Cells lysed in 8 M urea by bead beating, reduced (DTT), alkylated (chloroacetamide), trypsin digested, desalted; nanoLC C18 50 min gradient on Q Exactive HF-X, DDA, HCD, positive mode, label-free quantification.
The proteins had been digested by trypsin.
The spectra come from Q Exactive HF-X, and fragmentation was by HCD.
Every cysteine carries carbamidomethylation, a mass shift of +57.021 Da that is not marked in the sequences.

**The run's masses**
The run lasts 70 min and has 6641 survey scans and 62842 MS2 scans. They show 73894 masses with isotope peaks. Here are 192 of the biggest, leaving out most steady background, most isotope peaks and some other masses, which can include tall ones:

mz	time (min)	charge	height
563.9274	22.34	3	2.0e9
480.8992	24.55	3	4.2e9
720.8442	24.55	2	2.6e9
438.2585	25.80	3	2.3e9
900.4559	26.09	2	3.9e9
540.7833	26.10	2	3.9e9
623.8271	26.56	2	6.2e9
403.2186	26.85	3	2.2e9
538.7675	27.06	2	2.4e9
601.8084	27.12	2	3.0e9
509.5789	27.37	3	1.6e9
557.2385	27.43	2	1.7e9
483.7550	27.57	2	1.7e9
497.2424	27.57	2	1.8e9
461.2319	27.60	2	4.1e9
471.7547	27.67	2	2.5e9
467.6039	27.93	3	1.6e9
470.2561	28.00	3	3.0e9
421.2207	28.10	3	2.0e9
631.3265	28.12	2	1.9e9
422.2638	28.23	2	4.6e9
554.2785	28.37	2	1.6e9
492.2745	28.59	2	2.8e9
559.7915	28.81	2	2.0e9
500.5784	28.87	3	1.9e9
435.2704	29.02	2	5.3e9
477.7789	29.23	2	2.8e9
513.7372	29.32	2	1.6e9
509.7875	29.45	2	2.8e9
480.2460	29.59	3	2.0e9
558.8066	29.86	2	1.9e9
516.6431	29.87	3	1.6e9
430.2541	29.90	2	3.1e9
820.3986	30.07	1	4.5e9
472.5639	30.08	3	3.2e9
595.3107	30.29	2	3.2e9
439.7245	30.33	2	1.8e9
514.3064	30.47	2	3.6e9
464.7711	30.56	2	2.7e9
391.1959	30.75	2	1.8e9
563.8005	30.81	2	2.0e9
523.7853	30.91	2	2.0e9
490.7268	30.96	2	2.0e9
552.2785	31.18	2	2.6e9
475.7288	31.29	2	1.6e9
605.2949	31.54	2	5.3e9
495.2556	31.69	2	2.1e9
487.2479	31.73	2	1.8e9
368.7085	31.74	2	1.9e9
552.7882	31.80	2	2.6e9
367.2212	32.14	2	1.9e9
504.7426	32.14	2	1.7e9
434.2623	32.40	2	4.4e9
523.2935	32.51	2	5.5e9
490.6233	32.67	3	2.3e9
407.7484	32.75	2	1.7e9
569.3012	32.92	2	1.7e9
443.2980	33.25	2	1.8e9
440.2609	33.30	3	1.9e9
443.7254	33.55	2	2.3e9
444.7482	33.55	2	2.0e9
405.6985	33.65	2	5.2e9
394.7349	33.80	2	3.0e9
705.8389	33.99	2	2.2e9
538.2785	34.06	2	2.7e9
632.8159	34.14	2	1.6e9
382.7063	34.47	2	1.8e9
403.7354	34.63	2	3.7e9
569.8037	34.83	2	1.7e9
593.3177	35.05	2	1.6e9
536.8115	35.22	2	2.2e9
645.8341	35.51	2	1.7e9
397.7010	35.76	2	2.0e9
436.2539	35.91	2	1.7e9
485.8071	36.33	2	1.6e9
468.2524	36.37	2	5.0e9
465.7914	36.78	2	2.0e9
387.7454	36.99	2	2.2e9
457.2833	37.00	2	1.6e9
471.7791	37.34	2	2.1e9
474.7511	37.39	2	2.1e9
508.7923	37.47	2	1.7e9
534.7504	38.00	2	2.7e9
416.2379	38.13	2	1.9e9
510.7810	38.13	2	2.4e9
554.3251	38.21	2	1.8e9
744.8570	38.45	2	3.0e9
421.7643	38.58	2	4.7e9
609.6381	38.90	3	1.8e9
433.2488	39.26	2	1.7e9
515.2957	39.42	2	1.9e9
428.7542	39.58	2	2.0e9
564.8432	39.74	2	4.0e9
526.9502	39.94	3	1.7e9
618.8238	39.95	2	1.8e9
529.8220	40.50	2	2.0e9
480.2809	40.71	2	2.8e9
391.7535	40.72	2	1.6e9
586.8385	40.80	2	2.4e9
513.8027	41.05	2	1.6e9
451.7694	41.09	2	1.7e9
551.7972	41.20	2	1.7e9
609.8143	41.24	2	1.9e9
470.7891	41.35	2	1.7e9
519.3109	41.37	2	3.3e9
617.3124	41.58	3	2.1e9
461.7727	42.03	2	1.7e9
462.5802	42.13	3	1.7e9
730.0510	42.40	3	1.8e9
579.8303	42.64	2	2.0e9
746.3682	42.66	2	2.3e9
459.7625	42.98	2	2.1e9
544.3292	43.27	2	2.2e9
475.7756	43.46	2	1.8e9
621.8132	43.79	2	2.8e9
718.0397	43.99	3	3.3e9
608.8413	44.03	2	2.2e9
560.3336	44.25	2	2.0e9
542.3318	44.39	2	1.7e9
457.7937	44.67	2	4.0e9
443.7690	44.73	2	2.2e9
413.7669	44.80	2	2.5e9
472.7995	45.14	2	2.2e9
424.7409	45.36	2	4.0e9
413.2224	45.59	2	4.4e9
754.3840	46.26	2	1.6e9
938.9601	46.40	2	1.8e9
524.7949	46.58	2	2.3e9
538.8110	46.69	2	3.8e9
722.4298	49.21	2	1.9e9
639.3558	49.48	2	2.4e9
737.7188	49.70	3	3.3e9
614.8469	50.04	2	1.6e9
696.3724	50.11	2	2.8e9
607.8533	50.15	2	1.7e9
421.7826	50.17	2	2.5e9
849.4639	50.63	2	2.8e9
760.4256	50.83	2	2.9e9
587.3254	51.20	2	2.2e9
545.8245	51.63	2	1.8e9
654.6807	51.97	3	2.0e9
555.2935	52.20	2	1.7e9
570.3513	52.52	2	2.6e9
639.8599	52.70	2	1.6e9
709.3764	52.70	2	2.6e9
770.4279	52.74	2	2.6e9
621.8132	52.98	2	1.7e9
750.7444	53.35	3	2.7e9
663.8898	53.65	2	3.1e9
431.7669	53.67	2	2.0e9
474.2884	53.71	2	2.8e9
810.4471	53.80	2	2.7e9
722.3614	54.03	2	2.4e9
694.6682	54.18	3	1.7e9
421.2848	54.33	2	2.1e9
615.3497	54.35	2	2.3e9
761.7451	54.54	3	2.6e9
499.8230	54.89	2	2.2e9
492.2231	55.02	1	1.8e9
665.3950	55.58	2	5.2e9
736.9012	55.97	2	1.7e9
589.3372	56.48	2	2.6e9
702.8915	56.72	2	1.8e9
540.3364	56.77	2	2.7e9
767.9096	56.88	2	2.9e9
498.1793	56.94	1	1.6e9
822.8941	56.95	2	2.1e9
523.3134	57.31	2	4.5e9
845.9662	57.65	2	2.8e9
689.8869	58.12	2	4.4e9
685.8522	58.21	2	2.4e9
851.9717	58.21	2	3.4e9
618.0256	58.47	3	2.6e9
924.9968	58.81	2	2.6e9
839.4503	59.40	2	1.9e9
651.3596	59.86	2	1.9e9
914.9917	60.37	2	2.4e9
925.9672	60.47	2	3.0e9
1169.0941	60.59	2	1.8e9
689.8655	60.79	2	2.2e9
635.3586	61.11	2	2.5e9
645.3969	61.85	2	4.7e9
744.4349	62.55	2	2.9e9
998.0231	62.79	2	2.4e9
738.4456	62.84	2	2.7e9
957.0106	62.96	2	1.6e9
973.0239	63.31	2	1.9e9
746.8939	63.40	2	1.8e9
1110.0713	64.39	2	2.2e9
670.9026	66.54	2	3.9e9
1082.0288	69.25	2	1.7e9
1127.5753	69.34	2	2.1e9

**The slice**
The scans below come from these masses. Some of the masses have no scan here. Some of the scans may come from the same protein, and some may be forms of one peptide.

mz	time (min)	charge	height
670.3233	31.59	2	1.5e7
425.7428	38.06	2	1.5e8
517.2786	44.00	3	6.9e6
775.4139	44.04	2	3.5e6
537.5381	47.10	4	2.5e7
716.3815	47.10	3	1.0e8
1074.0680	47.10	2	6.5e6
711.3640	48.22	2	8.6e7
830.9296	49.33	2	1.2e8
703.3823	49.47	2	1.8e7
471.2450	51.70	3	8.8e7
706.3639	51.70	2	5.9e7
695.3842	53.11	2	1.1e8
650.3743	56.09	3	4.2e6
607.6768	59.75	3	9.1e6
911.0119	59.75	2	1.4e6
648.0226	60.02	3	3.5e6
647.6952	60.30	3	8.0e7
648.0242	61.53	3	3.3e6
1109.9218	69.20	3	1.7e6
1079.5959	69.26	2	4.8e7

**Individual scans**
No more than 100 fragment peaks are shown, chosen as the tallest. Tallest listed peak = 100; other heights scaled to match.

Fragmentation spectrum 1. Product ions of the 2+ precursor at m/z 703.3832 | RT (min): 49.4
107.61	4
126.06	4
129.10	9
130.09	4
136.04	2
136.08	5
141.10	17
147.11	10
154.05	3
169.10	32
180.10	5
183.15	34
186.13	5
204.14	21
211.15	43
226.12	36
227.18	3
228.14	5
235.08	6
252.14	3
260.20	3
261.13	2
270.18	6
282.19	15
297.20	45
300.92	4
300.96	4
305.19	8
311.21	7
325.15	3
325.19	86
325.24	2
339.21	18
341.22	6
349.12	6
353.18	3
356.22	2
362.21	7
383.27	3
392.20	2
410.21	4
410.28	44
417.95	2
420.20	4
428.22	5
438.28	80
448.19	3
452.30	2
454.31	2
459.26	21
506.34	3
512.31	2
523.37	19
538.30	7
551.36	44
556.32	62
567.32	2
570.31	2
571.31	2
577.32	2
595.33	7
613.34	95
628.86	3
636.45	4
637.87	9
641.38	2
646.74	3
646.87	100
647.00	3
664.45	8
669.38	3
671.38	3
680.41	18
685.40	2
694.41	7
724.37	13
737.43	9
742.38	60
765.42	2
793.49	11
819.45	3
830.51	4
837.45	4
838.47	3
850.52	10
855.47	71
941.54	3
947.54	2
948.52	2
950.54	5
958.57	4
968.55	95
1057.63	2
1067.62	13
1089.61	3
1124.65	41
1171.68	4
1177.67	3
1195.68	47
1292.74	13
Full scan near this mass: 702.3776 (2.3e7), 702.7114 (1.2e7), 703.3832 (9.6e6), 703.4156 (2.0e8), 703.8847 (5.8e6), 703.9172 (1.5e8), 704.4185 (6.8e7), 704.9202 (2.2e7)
Assigned peaks:
y1: 147.11
y2: 260.20
y8: 830.51
y9: 958.57
y10: 1057.63
y11: 1171.68
b2: 235.08
b3: 349.12
b4: 448.19
y1-18: 129.10
y1-17: 130.09
y7-18^2: 356.22
y9-17: 941.54
a4: 420.20
p-64^2: 671.38
Leading candidate: SM(ox)NVQTGLLADIK (0.90)
Probably co-isolated: IPAGVLLEGPPGTGK/2 at m/z 703.42, with y2 204.14, b2 211.15, b3 282.19, y3 305.19, b4 339.21, y4 362.21, b5 438.28, y5 459.26, b6 551.36, y6 556.32, y7 613.34, b7 664.45, y8 742.38, b8 793.49, b9 850.52, y9 855.47, y10 968.55, y11 1067.62, y12 1124.65, y13 1195.68, y14 1292.74

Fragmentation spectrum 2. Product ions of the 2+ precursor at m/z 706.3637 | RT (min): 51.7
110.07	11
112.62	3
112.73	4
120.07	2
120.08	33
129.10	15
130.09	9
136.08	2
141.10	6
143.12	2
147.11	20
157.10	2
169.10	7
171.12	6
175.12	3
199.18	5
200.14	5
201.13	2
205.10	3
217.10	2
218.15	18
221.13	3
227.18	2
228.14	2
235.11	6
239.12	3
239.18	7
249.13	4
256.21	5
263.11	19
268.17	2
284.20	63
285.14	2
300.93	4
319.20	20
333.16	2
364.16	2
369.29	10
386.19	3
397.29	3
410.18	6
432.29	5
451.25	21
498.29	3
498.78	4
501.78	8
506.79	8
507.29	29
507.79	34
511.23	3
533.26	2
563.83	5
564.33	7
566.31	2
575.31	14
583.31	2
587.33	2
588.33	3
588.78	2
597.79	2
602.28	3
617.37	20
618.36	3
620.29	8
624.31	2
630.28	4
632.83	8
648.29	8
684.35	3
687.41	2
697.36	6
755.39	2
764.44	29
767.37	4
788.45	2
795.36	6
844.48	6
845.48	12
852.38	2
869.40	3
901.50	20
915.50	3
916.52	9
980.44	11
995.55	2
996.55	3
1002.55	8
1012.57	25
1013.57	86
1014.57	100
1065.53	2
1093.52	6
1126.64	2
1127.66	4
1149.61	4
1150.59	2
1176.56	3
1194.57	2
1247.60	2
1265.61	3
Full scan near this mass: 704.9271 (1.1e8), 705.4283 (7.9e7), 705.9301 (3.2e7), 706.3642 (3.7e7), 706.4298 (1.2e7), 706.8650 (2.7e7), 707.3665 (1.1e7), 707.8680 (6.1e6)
Assigned peaks:
y1: 147.11
y2: 218.15
y3: 319.20
y4: 432.29
y6: 617.37
y7: 764.44
y8: 901.50
y8^2: 451.25
y9: 1002.55
y9^2: 501.78
y10: 1149.61
y10^2: 575.31
y11^2: 632.83
b2: 263.11
b3: 410.18
b4: 511.23
b5: 648.29
b6: 795.36
b7: 852.38
b8: 980.44
b9: 1093.52
b10: 1194.57
b10^2: 597.79
b11: 1265.61
y1-18: 129.10
y1-17: 130.09
y2-18: 200.14
y2-17: 201.13
y10-18^2: 566.31
y11-17^2: 624.31
b5-18: 630.28
b10-18: 1176.56
b10-18^2: 588.78
b11-18: 1247.60
a2: 235.11
a5: 620.29
a9: 1065.53
p-18^2: 697.36
internal FGQ: 333.16
internal DFT: 364.16
internal FTH: 386.19
internal FTHF: 533.26
Imm-H: 110.07
Imm-F: 120.08
Leading candidate: FDFTHFGQITAK (0.99)
Probably co-isolated: LGIIPAGTVNNLAR/2 at m/z 704.93, with b2 171.12, y1 175.12, b3 284.20, b4 397.29, y5 587.33, y8 844.48, y10 1012.57

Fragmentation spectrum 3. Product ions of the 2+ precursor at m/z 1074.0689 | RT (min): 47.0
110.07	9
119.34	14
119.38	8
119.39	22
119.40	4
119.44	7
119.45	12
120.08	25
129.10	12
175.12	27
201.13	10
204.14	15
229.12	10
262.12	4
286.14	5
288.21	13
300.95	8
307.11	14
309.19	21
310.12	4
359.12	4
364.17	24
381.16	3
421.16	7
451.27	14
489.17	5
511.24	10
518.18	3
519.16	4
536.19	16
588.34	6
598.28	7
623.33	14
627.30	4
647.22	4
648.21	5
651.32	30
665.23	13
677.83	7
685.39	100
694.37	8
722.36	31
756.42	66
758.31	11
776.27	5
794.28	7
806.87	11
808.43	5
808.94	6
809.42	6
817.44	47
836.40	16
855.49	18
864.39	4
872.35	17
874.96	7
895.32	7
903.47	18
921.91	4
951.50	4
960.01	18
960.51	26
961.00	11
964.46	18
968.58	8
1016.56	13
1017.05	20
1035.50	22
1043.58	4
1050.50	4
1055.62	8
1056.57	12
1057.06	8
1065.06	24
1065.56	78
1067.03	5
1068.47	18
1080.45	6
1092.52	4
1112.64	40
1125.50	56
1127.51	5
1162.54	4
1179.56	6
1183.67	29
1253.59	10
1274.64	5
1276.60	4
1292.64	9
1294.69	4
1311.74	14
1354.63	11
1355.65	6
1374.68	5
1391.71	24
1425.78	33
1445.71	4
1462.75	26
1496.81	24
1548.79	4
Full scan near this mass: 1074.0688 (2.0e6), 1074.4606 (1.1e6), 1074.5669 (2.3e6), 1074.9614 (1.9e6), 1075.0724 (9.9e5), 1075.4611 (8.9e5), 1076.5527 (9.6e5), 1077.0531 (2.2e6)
Assigned peaks:
y1: 175.12
y2: 288.21
y3: 451.27
y4: 588.34
y5: 685.39
y6: 756.42
y7: 855.49
y8: 968.58
y9: 1055.62
y10: 1112.64
y11: 1183.67
y12: 1311.74
y13: 1425.78
y14: 1496.81
y15^2: 817.44
y16^2: 874.96
y17^2: 903.47
y18^2: 960.01
y19^2: 1016.56
b2: 229.12
b6: 651.32
b7: 722.36
b8: 836.40
b9: 964.46
b10: 1035.50
b11: 1092.52
b12: 1179.56
b13: 1292.64
b14: 1391.71
b15: 1462.75
y12-17: 1294.69
y15-17^2: 808.94
y18-17^2: 951.50
b13-18: 1274.64
b14-17: 1374.68
b15-17: 1445.71
a2: 201.13
a7: 694.37
p-18^2: 1065.06
p-17^2: 1065.56
internal LGD: 286.14
internal GDH: 310.12
internal GDHA: 381.16
Imm-H: 110.07
y18^2 M+1: 960.51
y19^2 M+1: 1017.05
Leading candidate: DILGDHANQAGSLVAPHYLR (0.99)

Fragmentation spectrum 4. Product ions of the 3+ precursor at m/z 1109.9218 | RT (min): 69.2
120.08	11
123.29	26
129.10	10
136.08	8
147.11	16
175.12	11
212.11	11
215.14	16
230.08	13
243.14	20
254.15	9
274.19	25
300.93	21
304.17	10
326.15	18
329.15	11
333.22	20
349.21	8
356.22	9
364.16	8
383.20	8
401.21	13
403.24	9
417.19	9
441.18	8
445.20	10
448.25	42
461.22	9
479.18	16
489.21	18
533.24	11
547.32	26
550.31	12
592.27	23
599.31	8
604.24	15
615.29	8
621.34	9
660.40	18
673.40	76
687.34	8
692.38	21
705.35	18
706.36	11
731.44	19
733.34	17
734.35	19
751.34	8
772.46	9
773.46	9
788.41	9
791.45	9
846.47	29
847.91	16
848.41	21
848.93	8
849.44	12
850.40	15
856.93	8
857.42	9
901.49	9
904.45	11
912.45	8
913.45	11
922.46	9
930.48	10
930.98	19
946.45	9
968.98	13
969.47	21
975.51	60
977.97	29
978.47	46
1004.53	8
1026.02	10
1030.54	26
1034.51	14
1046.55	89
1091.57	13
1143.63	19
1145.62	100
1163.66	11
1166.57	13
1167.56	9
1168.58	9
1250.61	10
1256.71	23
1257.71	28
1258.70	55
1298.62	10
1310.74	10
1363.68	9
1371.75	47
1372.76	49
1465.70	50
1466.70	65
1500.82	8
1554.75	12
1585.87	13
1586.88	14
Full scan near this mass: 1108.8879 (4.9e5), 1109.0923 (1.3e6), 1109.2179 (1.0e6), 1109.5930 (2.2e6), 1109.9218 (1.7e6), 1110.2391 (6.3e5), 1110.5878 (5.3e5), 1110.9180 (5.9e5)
Assigned peaks:
y1: 147.11
y3: 333.22
y4: 448.25
y5: 547.32
y6: 660.40
y7: 731.44
y8: 846.47
y9: 975.51
y10: 1046.55
y11: 1145.62
y12: 1258.70
y14: 1500.82
b4: 445.20
b5: 592.27
b6: 705.35
b14: 1554.75
b17^2: 913.45
b18^2: 977.97
b19^2: 1034.51
y1-18: 129.10
y12-17^2: 621.34
b6-18: 687.34
b16-18^2: 847.91
b16-17^2: 848.41
b17-18^2: 904.45
b18-18^2: 968.98
b18-17^2: 969.47
b19-17^2: 1026.02
internal TL: 215.14
internal LE: 243.14
internal LEL: 356.22
internal SEF: 364.16
internal GTLE: 401.21
internal DSEF: 479.18
Imm-F: 120.08
Imm-Y: 136.08
b18^2 M+1: 978.47
Leading candidate: IDSEFIGYDKTDAVGTLELIVAEDALVDSVK picked at isotope +2 (0.99)

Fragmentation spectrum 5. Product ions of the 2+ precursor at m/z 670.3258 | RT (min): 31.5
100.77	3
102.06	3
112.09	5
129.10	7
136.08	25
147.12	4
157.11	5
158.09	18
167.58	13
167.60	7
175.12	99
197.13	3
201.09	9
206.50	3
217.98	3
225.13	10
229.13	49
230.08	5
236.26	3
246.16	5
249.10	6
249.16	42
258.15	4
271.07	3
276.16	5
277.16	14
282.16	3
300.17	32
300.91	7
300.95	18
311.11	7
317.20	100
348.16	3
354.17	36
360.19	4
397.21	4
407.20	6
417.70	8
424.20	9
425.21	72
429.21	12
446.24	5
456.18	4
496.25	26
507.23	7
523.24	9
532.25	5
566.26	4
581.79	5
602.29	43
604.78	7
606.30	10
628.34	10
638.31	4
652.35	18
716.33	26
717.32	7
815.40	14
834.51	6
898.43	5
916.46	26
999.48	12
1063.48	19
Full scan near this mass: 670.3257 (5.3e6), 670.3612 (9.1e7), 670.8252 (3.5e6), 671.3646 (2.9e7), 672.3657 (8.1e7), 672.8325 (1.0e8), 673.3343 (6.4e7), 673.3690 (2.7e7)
Assigned peaks:
y1: 147.12
y2: 276.16
y5: 602.29
y6: 716.33
y7: 815.40
y8: 916.46
y9: 1063.48
y9^2: 532.25
b2: 277.16
b3: 424.20
y1-18: 129.10
y2-18: 258.15
y9-64: 999.48
y9-18^2: 523.24
y10-18^2: 604.78
b4-18: 507.23
b5-18: 606.30
a2: 249.16
internal M(ox)TV: 348.16
internal PNDE: 456.18
Imm-E: 102.06
Imm-Y: 136.08
Leading candidate: LYM(ox)TVNPNDEK (0.99)

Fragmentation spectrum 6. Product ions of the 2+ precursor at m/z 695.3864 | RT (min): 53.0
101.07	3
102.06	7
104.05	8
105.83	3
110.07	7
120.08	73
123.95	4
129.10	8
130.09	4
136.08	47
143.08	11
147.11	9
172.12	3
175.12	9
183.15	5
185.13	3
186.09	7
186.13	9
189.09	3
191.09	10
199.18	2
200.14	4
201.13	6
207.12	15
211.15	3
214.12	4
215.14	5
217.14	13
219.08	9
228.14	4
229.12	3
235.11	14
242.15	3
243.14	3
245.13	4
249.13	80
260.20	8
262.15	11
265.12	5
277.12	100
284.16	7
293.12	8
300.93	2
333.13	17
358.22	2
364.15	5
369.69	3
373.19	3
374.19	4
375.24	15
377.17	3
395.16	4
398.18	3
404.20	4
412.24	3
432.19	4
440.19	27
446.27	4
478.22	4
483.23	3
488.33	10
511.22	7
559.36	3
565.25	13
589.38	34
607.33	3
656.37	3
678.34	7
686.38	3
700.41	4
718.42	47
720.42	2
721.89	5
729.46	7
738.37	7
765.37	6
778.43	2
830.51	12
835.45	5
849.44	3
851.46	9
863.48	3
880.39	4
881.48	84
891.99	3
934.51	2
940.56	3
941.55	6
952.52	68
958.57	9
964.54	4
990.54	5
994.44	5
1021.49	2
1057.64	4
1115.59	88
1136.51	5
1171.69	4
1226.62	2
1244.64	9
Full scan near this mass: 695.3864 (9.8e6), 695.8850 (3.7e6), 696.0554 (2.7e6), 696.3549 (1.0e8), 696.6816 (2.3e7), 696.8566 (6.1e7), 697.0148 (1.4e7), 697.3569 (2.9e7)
Compared with scan 1, this peptide measures about 15.99 Da lighter. The peaks in common include that scan's y1, y2, y8, y9, y10 and y11. Moved by the same mass: scan 1's b2 to 219.08, b3 to 333.13.
Assigned peaks:
y1: 147.11
y2: 260.20
y4: 446.27
y5: 559.36
y7: 729.46
y8: 830.51
y9: 958.57
y10: 1057.64
y11: 1171.69
b2: 219.08
b3: 333.13
y1-18: 129.10
y1-17: 130.09
y9-18: 940.56
y9-17: 941.55
b12-17: 1226.62
a2: 191.09
p-18^2: 686.38
Imm-Q: 101.07
Imm-M: 104.05
Leading candidate: SMNVQTGLLADIK (0.90)
Probably co-isolated: FEYAYETILSR/2 at m/z 696.35, with y1 175.12, y2 262.15, b2 277.12, y3 375.24, b3 440.19, y4 488.33, b4 511.22, y5 589.38, y6 718.42, y7 881.48, y8 952.52, y9 1115.59, y10 1244.64

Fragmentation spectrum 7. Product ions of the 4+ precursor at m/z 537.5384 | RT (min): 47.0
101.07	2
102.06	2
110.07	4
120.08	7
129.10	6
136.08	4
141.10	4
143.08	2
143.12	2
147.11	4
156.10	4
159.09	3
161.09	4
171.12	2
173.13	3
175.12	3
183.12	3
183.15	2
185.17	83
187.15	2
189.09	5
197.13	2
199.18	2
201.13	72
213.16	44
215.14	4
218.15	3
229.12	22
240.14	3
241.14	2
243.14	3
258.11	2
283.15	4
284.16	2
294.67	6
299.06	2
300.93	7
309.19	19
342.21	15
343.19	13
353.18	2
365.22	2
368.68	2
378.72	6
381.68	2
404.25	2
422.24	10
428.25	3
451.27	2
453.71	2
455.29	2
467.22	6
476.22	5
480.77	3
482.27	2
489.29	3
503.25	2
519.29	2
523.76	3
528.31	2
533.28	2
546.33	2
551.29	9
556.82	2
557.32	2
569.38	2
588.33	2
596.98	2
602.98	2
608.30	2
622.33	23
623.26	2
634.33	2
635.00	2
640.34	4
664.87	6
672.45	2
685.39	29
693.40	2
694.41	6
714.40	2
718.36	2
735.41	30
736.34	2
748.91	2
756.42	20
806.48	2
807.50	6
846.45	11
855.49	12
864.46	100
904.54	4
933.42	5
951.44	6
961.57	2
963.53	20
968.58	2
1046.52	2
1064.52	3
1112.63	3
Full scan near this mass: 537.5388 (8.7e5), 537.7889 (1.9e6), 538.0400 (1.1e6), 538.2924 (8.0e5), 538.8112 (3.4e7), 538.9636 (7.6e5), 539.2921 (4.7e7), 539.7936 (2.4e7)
The same neutral mass as scan 3, at another charge and at about the same time. The peaks in common include that scan's y1, y3, y4, y5, y6, y7, y8 and y10.
Assigned peaks:
y1: 175.12
y3: 451.27
y4: 588.33
y4^2: 294.67
y5: 685.39
y5^2: 343.19
y6: 756.42
y6^2: 378.72
y7: 855.49
y7^2: 428.25
y8: 968.58
y9^2: 528.31
y10: 1112.63
y10^2: 556.82
y14^2: 748.91
y18^3: 640.34
b2: 229.12
b3: 342.21
a2: 201.13
p-17^4: 533.28
Imm-Q: 101.07
Imm-H: 110.07
Imm-Y: 136.08
y10^2 M+1: 557.32
Leading candidate: DILGDHANQAGSLVAPHYLR (0.99)

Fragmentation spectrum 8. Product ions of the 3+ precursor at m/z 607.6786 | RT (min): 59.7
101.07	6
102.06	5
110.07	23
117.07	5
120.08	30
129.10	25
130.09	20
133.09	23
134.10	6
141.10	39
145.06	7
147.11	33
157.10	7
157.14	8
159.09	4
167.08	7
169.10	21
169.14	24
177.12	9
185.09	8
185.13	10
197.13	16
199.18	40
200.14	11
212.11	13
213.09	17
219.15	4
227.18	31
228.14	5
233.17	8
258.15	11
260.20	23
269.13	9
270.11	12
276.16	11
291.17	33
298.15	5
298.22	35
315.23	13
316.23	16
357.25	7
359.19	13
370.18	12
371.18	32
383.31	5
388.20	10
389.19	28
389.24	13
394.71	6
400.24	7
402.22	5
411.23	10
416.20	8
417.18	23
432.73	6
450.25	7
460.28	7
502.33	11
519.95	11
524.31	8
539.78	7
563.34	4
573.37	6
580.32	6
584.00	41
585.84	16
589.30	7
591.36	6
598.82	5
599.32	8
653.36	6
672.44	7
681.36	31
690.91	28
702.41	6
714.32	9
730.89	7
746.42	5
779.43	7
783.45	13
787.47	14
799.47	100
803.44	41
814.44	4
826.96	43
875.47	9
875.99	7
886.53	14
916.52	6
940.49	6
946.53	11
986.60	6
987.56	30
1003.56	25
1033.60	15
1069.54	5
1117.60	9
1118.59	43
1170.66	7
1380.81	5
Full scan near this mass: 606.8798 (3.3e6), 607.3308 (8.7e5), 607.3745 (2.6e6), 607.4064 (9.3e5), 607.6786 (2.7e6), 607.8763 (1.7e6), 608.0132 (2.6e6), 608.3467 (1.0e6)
Assigned peaks:
y1: 147.11
y2: 260.20
y3: 389.24
y4: 460.28
y5: 573.37
y6: 672.44
y7: 787.47
y8: 886.53
y9: 1033.60
y10: 1170.66
y10^2: 585.84
y12: 1380.81
y12^2: 690.91
y14^2: 783.45
y15^2: 826.96
y16^3: 584.00
b2: 169.10
b8^2: 394.71
y1-18: 129.10
y1-17: 130.09
y13-17^2: 746.42
a2: 141.10
a3: 228.14
internal PSGQ: 370.18
internal PSGQPL: 580.32
Imm-Q: 101.07
Imm-E: 102.06
Imm-H: 110.07
Imm-F: 120.08
Leading candidate: APSGQPLHFVDVLAELK (0.99)

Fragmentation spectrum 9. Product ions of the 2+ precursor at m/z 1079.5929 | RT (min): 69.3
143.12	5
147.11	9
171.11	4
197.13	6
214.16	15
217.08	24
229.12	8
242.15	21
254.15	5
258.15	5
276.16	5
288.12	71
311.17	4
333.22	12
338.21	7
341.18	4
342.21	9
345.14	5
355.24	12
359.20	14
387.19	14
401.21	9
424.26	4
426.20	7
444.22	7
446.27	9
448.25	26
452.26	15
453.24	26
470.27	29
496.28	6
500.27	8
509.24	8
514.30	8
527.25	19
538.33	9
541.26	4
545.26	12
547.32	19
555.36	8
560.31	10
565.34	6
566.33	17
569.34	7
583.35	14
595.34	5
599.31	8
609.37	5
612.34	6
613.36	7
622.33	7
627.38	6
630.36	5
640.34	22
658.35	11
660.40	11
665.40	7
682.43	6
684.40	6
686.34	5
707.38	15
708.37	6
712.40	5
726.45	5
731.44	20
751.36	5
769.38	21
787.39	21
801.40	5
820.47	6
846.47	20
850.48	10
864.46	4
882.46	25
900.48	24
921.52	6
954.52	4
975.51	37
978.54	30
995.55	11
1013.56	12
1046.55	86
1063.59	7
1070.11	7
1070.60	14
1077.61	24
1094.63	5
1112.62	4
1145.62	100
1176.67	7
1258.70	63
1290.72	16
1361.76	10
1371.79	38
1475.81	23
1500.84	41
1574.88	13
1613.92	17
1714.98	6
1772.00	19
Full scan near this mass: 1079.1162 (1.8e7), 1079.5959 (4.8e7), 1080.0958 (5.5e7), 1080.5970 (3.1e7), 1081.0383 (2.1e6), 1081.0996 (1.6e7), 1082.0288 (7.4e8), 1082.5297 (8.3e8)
Assigned peaks:
y1: 147.11
y3: 333.22
y4: 448.25
y5: 547.32
y6: 660.40
y7: 731.44
y8: 846.47
y9: 975.51
y10: 1046.55
y11: 1145.62
y12: 1258.70
y13: 1371.79
y14: 1500.84
y15: 1613.92
y16: 1714.98
y17: 1772.00
b2: 217.08
b3: 288.12
b4: 387.19
b5: 444.22
b6: 545.26
b7: 658.35
b8: 787.39
b9: 900.48
b10: 1013.56
b11: 1112.62
b5-18: 426.20
b6-18: 527.25
b7-18: 640.34
b8-18: 769.38
b9-18: 882.46
b10-18: 995.55
b11-18: 1094.63
a4: 359.20
a7: 630.36
internal AV-28: 143.12
internal AV: 171.11
internal VGT: 258.15
internal GTLE: 401.21
Leading candidate: TDAVGTLELIVAEDALVDSVK (0.99)

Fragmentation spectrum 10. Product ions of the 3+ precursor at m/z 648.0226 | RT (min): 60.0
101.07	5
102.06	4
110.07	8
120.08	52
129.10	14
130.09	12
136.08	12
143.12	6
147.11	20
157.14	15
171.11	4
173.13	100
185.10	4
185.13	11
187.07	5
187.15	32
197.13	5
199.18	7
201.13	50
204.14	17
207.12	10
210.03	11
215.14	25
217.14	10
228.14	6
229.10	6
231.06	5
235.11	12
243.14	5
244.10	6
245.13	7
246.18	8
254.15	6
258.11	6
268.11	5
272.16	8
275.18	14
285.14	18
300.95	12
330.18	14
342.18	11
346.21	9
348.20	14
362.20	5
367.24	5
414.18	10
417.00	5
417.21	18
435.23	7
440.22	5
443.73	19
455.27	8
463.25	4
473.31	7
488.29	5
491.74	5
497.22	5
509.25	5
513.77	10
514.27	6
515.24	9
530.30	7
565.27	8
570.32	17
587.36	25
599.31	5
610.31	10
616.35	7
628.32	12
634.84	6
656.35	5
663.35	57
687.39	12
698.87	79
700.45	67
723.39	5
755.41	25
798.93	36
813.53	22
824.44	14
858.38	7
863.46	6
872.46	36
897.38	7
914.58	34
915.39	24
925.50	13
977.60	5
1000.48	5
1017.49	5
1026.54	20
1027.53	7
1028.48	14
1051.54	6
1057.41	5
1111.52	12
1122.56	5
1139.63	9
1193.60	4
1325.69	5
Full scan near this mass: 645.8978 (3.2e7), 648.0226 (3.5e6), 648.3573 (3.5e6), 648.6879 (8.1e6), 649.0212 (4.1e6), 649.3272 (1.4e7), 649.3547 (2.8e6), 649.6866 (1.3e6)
Assigned peaks:
y1: 147.11
y2: 246.18
y4: 473.31
y5: 587.36
y6: 700.45
y7: 813.53
y8: 914.58
b2: 285.14
b3: 414.18
b4: 515.24
b5: 628.32
b7: 858.38
b8: 915.39
b9: 1028.48
b10^2: 565.27
y1-18: 129.10
y1-17: 130.09
y5-17: 570.32
b4-18: 497.22
b5-18: 610.31
b8-18: 897.38
b10-18: 1111.52
a9: 1000.48
internal GLT-18: 254.15
internal GLT: 272.16
internal LNN: 342.18
internal ILNN: 455.27
Imm-E: 102.06
Imm-H: 110.07
Imm-F: 120.08
Leading candidate: FHETIN(deam)DGLTILNNLVK (0.80); FHETIN(deam)DGLTILNNIVK (0.15)

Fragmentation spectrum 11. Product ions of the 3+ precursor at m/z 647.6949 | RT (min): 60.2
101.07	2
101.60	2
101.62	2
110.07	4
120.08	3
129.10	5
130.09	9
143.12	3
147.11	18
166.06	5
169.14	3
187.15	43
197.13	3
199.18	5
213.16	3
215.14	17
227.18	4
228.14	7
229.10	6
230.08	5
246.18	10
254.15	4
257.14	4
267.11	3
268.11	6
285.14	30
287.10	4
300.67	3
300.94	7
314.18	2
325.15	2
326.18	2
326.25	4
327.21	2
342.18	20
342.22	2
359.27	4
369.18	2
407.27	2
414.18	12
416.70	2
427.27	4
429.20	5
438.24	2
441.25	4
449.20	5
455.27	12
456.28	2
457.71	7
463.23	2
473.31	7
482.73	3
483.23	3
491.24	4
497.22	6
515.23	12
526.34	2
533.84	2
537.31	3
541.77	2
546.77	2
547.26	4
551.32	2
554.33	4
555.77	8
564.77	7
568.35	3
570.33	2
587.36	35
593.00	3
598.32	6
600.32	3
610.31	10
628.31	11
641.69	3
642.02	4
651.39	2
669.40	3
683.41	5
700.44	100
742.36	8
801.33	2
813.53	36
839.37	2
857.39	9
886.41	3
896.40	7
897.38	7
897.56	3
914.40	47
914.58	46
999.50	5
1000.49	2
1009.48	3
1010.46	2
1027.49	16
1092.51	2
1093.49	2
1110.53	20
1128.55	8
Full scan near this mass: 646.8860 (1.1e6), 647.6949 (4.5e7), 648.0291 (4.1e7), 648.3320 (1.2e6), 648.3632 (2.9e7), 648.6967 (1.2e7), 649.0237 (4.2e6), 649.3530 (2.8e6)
Assigned peaks:
y1: 147.11
y2: 246.18
y3: 359.27
y4: 473.31
y5: 587.36
y6: 700.44
y7: 813.53
y7^2: 407.27
y8: 914.58
b2: 285.14
b3: 414.18
b4: 515.23
b5: 628.31
b6: 742.36
b7: 857.39
b7^2: 429.20
b8: 914.40
b8^2: 457.71
b9: 1027.49
b10: 1128.55
b10^2: 564.77
y1-18: 129.10
y1-17: 130.09
y5-17: 570.33
y6-17: 683.41
y8-17: 897.56
y10-18^2: 533.84
b4-18: 497.22
b5-18: 610.31
b7-18: 839.37
b8-18: 896.40
b8-17: 897.38
b8-17^2: 449.20
b9-18: 1009.48
b9-17: 1010.46
b10-18: 1110.53
b10-18^2: 555.77
a2: 257.14
a5: 600.32
a8: 886.41
a9: 999.50
p-18^3: 641.69
p-17^3: 642.02
internal TI-28: 187.15
internal TI-18: 197.13
internal IL-28: 199.18
internal LV: 213.16
internal TI: 215.14
internal IL: 227.18
internal IN: 228.14
internal NN: 229.10
internal ND: 230.08
internal HE: 267.11
internal NDG: 287.10
internal NLV: 327.21
internal LNN: 342.18
internal NNLV: 441.25
internal ILNN: 455.27
Imm-H: 110.07
Imm-F: 120.08
Leading candidate: FHETINDGLTILNNLVK (0.65); FHETINDGLTILNNIVK (0.30)

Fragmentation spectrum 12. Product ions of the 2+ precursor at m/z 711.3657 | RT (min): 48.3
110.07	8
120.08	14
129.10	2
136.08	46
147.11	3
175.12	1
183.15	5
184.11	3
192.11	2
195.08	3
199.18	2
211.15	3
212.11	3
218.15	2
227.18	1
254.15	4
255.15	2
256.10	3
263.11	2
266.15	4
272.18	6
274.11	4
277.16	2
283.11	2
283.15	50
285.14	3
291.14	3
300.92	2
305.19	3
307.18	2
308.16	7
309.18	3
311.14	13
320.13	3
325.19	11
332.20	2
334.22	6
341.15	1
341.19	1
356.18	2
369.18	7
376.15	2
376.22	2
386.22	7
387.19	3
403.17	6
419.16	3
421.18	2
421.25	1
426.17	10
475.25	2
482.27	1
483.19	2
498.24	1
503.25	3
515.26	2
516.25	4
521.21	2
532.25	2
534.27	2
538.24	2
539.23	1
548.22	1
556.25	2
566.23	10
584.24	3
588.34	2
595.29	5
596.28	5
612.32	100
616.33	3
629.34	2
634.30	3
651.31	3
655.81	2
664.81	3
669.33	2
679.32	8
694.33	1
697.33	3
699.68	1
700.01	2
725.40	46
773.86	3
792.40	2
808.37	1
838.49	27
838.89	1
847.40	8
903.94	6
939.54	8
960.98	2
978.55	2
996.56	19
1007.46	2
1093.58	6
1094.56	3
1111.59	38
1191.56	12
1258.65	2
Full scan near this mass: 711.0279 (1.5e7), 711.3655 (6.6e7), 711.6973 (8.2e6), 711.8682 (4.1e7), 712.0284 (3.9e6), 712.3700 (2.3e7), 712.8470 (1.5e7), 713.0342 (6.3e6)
Assigned peaks:
y1: 175.12
y2: 272.18
y3: 386.22
y4: 515.26
y5: 612.32
y6: 725.40
y7: 838.49
y8: 939.54
y9: 996.56
y10: 1111.59
y11: 1258.65
b2: 311.14
b3: 426.17
b4: 483.19
b5: 584.24
b6: 697.33
y2-17: 255.15
y4-17: 498.24
y5-17: 595.29
y9-18: 978.55
y10-18: 1093.58
y10-17: 1094.56
b5-18: 566.23
b6-18: 679.32
b7-18: 792.40
a2: 283.15
a5: 556.25
a6: 669.33
internal IP-28: 183.15
internal II-28: 199.18
internal IP: 211.15
internal II: 227.18
internal DGT-18: 256.10
internal FD: 263.11
internal DGT: 274.11
internal FDG: 320.13
internal PEN: 341.15
internal DGTI: 387.19
internal FDGT: 421.18
Imm-F: 120.08
Imm-Y: 136.08
Leading candidate: YFDGTIIPENPR (0.99)
Probably co-isolated: NPIIFAFHPSAQNCSAASAK/3 at m/z 711.03, with y1 147.11, b2 212.11, y2 218.15, y3 305.19, b3 325.19, y4 376.22, y7 694.33, y8 808.37, y12 1191.56

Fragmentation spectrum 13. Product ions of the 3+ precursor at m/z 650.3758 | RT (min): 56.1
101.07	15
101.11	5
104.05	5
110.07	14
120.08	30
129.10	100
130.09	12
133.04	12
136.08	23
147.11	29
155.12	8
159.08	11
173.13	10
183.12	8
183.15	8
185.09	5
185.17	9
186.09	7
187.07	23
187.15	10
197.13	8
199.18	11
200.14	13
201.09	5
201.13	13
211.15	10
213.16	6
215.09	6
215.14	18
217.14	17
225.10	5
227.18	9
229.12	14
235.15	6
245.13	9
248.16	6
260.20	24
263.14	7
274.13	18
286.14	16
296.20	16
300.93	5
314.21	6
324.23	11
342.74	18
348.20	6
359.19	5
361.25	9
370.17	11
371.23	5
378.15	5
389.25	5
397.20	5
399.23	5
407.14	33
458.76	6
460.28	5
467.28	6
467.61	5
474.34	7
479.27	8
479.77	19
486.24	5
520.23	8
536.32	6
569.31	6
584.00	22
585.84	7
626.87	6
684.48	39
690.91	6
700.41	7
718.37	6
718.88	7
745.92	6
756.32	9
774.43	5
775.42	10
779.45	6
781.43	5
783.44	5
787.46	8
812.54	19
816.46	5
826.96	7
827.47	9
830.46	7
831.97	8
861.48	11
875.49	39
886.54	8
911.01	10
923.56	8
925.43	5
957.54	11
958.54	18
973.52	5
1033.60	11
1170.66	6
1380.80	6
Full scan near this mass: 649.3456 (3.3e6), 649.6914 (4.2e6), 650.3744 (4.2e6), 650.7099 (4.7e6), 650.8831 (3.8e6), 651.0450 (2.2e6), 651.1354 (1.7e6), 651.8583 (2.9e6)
Compared with scan 8, the neutral mass is about 128.09 Da heavier. Recurring here: that scan's y9, y10, y10^2, y12, y12^2, y14^2, y15^2 and y16^3. Moved by the same mass, divided by the ion's charge: scan 8's b8^2 to 458.76 (b9^2 here).
Assigned peaks:
y1: 147.11
y2: 260.20
y3: 389.25
y4: 460.28
y7: 787.46
y8: 886.54
y9: 1033.60
y10: 1170.66
y10^2: 585.84
y12: 1380.80
y12^2: 690.91
y14^2: 783.44
y15^2: 826.96
y16^2: 875.49
y16^3: 584.00
y17^2: 911.01
b2: 200.14
b6: 569.31
b8: 779.45
b9^2: 458.76
y1-18: 129.10
y1-17: 130.09
y3-18: 371.23
y14-18^2: 774.43
b2-17: 183.12
a1: 101.11
internal PSGQ: 370.17
internal DVLA: 399.23
Imm-Q: 101.07
Imm-H: 110.07
Imm-F: 120.08
y15^2 M+1: 827.47
Leading candidate: KAPSGQPLHFVDVLAELK (0.99)

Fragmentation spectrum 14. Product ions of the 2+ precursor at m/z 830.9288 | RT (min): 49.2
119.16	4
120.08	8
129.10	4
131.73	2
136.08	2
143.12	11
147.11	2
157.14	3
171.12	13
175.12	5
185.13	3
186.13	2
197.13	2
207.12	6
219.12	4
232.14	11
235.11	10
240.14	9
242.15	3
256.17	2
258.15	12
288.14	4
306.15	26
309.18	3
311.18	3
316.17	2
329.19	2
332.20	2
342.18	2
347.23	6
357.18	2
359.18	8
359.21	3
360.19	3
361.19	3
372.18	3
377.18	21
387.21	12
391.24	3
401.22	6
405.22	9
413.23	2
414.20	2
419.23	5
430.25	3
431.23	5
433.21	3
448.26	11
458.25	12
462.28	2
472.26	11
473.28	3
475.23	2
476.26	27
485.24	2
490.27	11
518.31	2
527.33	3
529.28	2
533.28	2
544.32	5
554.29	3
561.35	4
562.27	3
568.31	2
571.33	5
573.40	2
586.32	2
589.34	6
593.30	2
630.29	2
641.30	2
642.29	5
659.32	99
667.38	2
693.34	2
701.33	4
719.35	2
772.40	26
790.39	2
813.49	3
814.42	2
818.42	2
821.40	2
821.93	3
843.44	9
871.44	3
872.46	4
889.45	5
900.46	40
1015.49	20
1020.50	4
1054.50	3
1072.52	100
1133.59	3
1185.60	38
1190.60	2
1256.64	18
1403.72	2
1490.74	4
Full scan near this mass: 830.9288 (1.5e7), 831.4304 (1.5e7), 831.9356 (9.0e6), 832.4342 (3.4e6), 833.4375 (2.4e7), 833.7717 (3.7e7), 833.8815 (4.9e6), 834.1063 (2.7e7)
Assigned peaks:
y1: 175.12
y2: 232.14
y3: 361.19
y4: 475.23
y5: 562.27
y6: 659.32
y7: 772.40
y8: 843.44
y9: 900.46
y10: 1015.49
y11: 1072.52
y12: 1185.60
y12^2: 593.30
y13: 1256.64
y14: 1403.72
y15: 1490.74
b2: 171.12
b3: 258.15
b4: 405.22
b5: 476.26
b6: 589.34
b9: 818.42
b10: 889.45
y6-18: 641.30
y6-17: 642.29
y11-18: 1054.50
b3-18: 240.14
b4-18: 387.21
b5-18: 458.25
b6-18: 571.33
b10-18: 871.44
a2: 143.12
a5: 448.26
a6: 561.35
internal AI-28: 157.14
internal AI: 185.13
internal SF-28: 207.12
internal FA: 219.12
internal SF: 235.11
internal AIG: 242.15
internal SFA-18: 288.14
internal SFA: 306.15
internal FAI: 332.20
internal AIGD: 357.18
internal SFAI: 419.23
Imm-F: 120.08
Leading candidate: AVSFAIGDGALPSNEGR (0.99)
Probably co-isolated: GKLDIIAQQAANFDR/2 at m/z 830.45, with b2 186.13, b5 527.33, y6 693.34, y7 821.40, y9 1020.50, y10 1133.59

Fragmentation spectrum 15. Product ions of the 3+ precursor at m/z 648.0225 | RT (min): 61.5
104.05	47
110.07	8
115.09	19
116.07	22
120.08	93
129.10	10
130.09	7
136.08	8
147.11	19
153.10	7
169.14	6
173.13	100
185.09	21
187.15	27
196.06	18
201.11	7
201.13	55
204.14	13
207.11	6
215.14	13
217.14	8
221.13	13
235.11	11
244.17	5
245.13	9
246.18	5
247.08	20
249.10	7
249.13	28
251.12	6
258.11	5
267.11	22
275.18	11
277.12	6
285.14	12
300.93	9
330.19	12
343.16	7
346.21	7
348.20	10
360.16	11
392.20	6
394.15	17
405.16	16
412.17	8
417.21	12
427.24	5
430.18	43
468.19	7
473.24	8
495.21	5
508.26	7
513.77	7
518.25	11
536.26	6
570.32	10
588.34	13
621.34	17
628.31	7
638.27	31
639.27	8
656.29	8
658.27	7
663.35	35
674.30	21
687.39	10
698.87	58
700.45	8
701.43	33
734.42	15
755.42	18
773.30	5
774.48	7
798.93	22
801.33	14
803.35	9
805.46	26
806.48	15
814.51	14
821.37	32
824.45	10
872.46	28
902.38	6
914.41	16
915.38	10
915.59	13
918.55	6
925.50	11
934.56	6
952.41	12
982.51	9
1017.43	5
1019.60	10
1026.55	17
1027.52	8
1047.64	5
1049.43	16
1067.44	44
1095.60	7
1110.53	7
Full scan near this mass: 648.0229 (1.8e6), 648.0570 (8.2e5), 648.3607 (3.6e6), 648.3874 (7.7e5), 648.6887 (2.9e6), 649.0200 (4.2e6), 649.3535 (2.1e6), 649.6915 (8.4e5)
Assigned peaks:
y1: 147.11
y2: 246.18
y5: 588.34
y6: 701.43
y7: 814.51
b2: 285.14
b4^2: 258.11
b5: 628.31
b8: 914.41
y1-18: 129.10
y1-17: 130.09
b10-18: 1110.53
Imm-H: 110.07
Imm-F: 120.08
Leading candidate: FHETINDGLTILN(deam)NLVK (0.65); FHETINDGLTILNN(deam)IVK (0.15); FHETINDGLTILN(deam)NIVK (0.15)

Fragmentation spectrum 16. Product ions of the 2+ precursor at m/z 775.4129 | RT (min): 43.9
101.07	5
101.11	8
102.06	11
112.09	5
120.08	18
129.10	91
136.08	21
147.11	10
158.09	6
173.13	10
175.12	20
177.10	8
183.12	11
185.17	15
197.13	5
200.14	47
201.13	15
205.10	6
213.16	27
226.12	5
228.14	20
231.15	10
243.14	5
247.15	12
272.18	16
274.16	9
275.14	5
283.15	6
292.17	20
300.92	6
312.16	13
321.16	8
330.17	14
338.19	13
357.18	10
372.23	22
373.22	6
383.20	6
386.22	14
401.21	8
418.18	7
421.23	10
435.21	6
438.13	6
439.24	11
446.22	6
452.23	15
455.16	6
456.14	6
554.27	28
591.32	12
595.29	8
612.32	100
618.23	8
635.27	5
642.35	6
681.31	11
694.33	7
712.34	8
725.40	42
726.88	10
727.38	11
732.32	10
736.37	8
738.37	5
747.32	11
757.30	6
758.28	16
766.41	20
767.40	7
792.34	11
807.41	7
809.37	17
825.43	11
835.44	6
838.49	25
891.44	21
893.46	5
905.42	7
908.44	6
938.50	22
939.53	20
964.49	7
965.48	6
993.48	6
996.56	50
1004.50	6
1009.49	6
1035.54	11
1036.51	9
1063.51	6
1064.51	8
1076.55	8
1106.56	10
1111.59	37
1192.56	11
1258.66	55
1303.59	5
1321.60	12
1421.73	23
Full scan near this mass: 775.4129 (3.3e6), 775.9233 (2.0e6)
Compared with scan 12, this peptide measures about 128.09 Da heavier. Recurring here: that scan's y3, y5, y6, y7, y8, y9, y10 and y11. Shifted by that mass: scan 12's b2 to 439.24 (b3 here), b3 to 554.27 (b4 here), b5 to 712.34 (b6 here), b6 to 825.43 (b7 here).
Assigned peaks:
y1: 175.12
y2: 272.18
y3: 386.22
y5: 612.32
y6: 725.40
y7: 838.49
y8: 939.53
y9: 996.56
y10: 1111.59
y11: 1258.66
y12: 1421.73
b2: 292.17
b3: 439.24
b4: 554.27
b6: 712.34
b7: 825.43
b8: 938.50
y1-17: 158.09
y5-17: 595.29
b2-18: 274.16
b2-17: 275.14
b3-18: 421.23
b6-18: 694.33
b7-18: 807.41
a1: 101.11
p-18^2: 766.41
Imm-E: 102.06
Imm-R-17: 112.09
Imm-F: 120.08
Imm-Y: 136.08
Leading candidate: KYFDGTIIPENPR (0.99)

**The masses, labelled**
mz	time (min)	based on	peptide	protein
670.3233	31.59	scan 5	LYM(ox)TVNPNDEK	alaS
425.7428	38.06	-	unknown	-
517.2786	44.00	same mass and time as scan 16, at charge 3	KYFDGTIIPENPR	alaS
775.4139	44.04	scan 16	KYFDGTIIPENPR	alaS
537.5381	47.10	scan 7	DILGDHANQAGSLVAPHYLR	alaS
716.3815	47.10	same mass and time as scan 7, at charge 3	DILGDHANQAGSLVAPHYLR	alaS
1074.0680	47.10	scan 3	DILGDHANQAGSLVAPHYLR	alaS
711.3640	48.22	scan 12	YFDGTIIPENPR	alaS
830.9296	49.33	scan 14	AVSFAIGDGALPSNEGR	alaS
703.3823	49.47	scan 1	SM(ox)NVQTGLLADIK	alaS
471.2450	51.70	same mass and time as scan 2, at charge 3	FDFTHFGQITAK	alaS
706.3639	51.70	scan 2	FDFTHFGQITAK	alaS
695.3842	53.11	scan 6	SMNVQTGLLADIK	alaS
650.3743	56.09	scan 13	KAPSGQPLHFVDVLAELK	alaS
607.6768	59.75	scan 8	APSGQPLHFVDVLAELK	alaS
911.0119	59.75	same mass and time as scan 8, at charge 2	APSGQPLHFVDVLAELK	alaS
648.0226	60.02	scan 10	FHETIN(deam)DGLTILNNLVK (I or L uncertain)	alaS
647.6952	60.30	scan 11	FHETINDGLTILNNLVK (I or L uncertain)	alaS
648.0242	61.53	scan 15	FHETINDGLTILN(deam)NLVK (site uncertain)	alaS
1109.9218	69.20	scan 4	IDSEFIGYDKTDAVGTLELIVAEDALVDSVK picked at isotope +2	alaS
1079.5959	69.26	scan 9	TDAVGTLELIVAEDALVDSVK	alaS

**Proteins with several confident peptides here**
- Scans 1, 2, 3, 4, 5, 6, 7, 8, 9, 10, 11, 12, 13, 14, 15 and 16: 12 peptides of Alanine--tRNA ligase (alaS, A0AAW9K365). These scans cover residues 50-62, 125-135, 285-301, 362-378, 443-486, 530-547 and 580-611 of its 881 residues.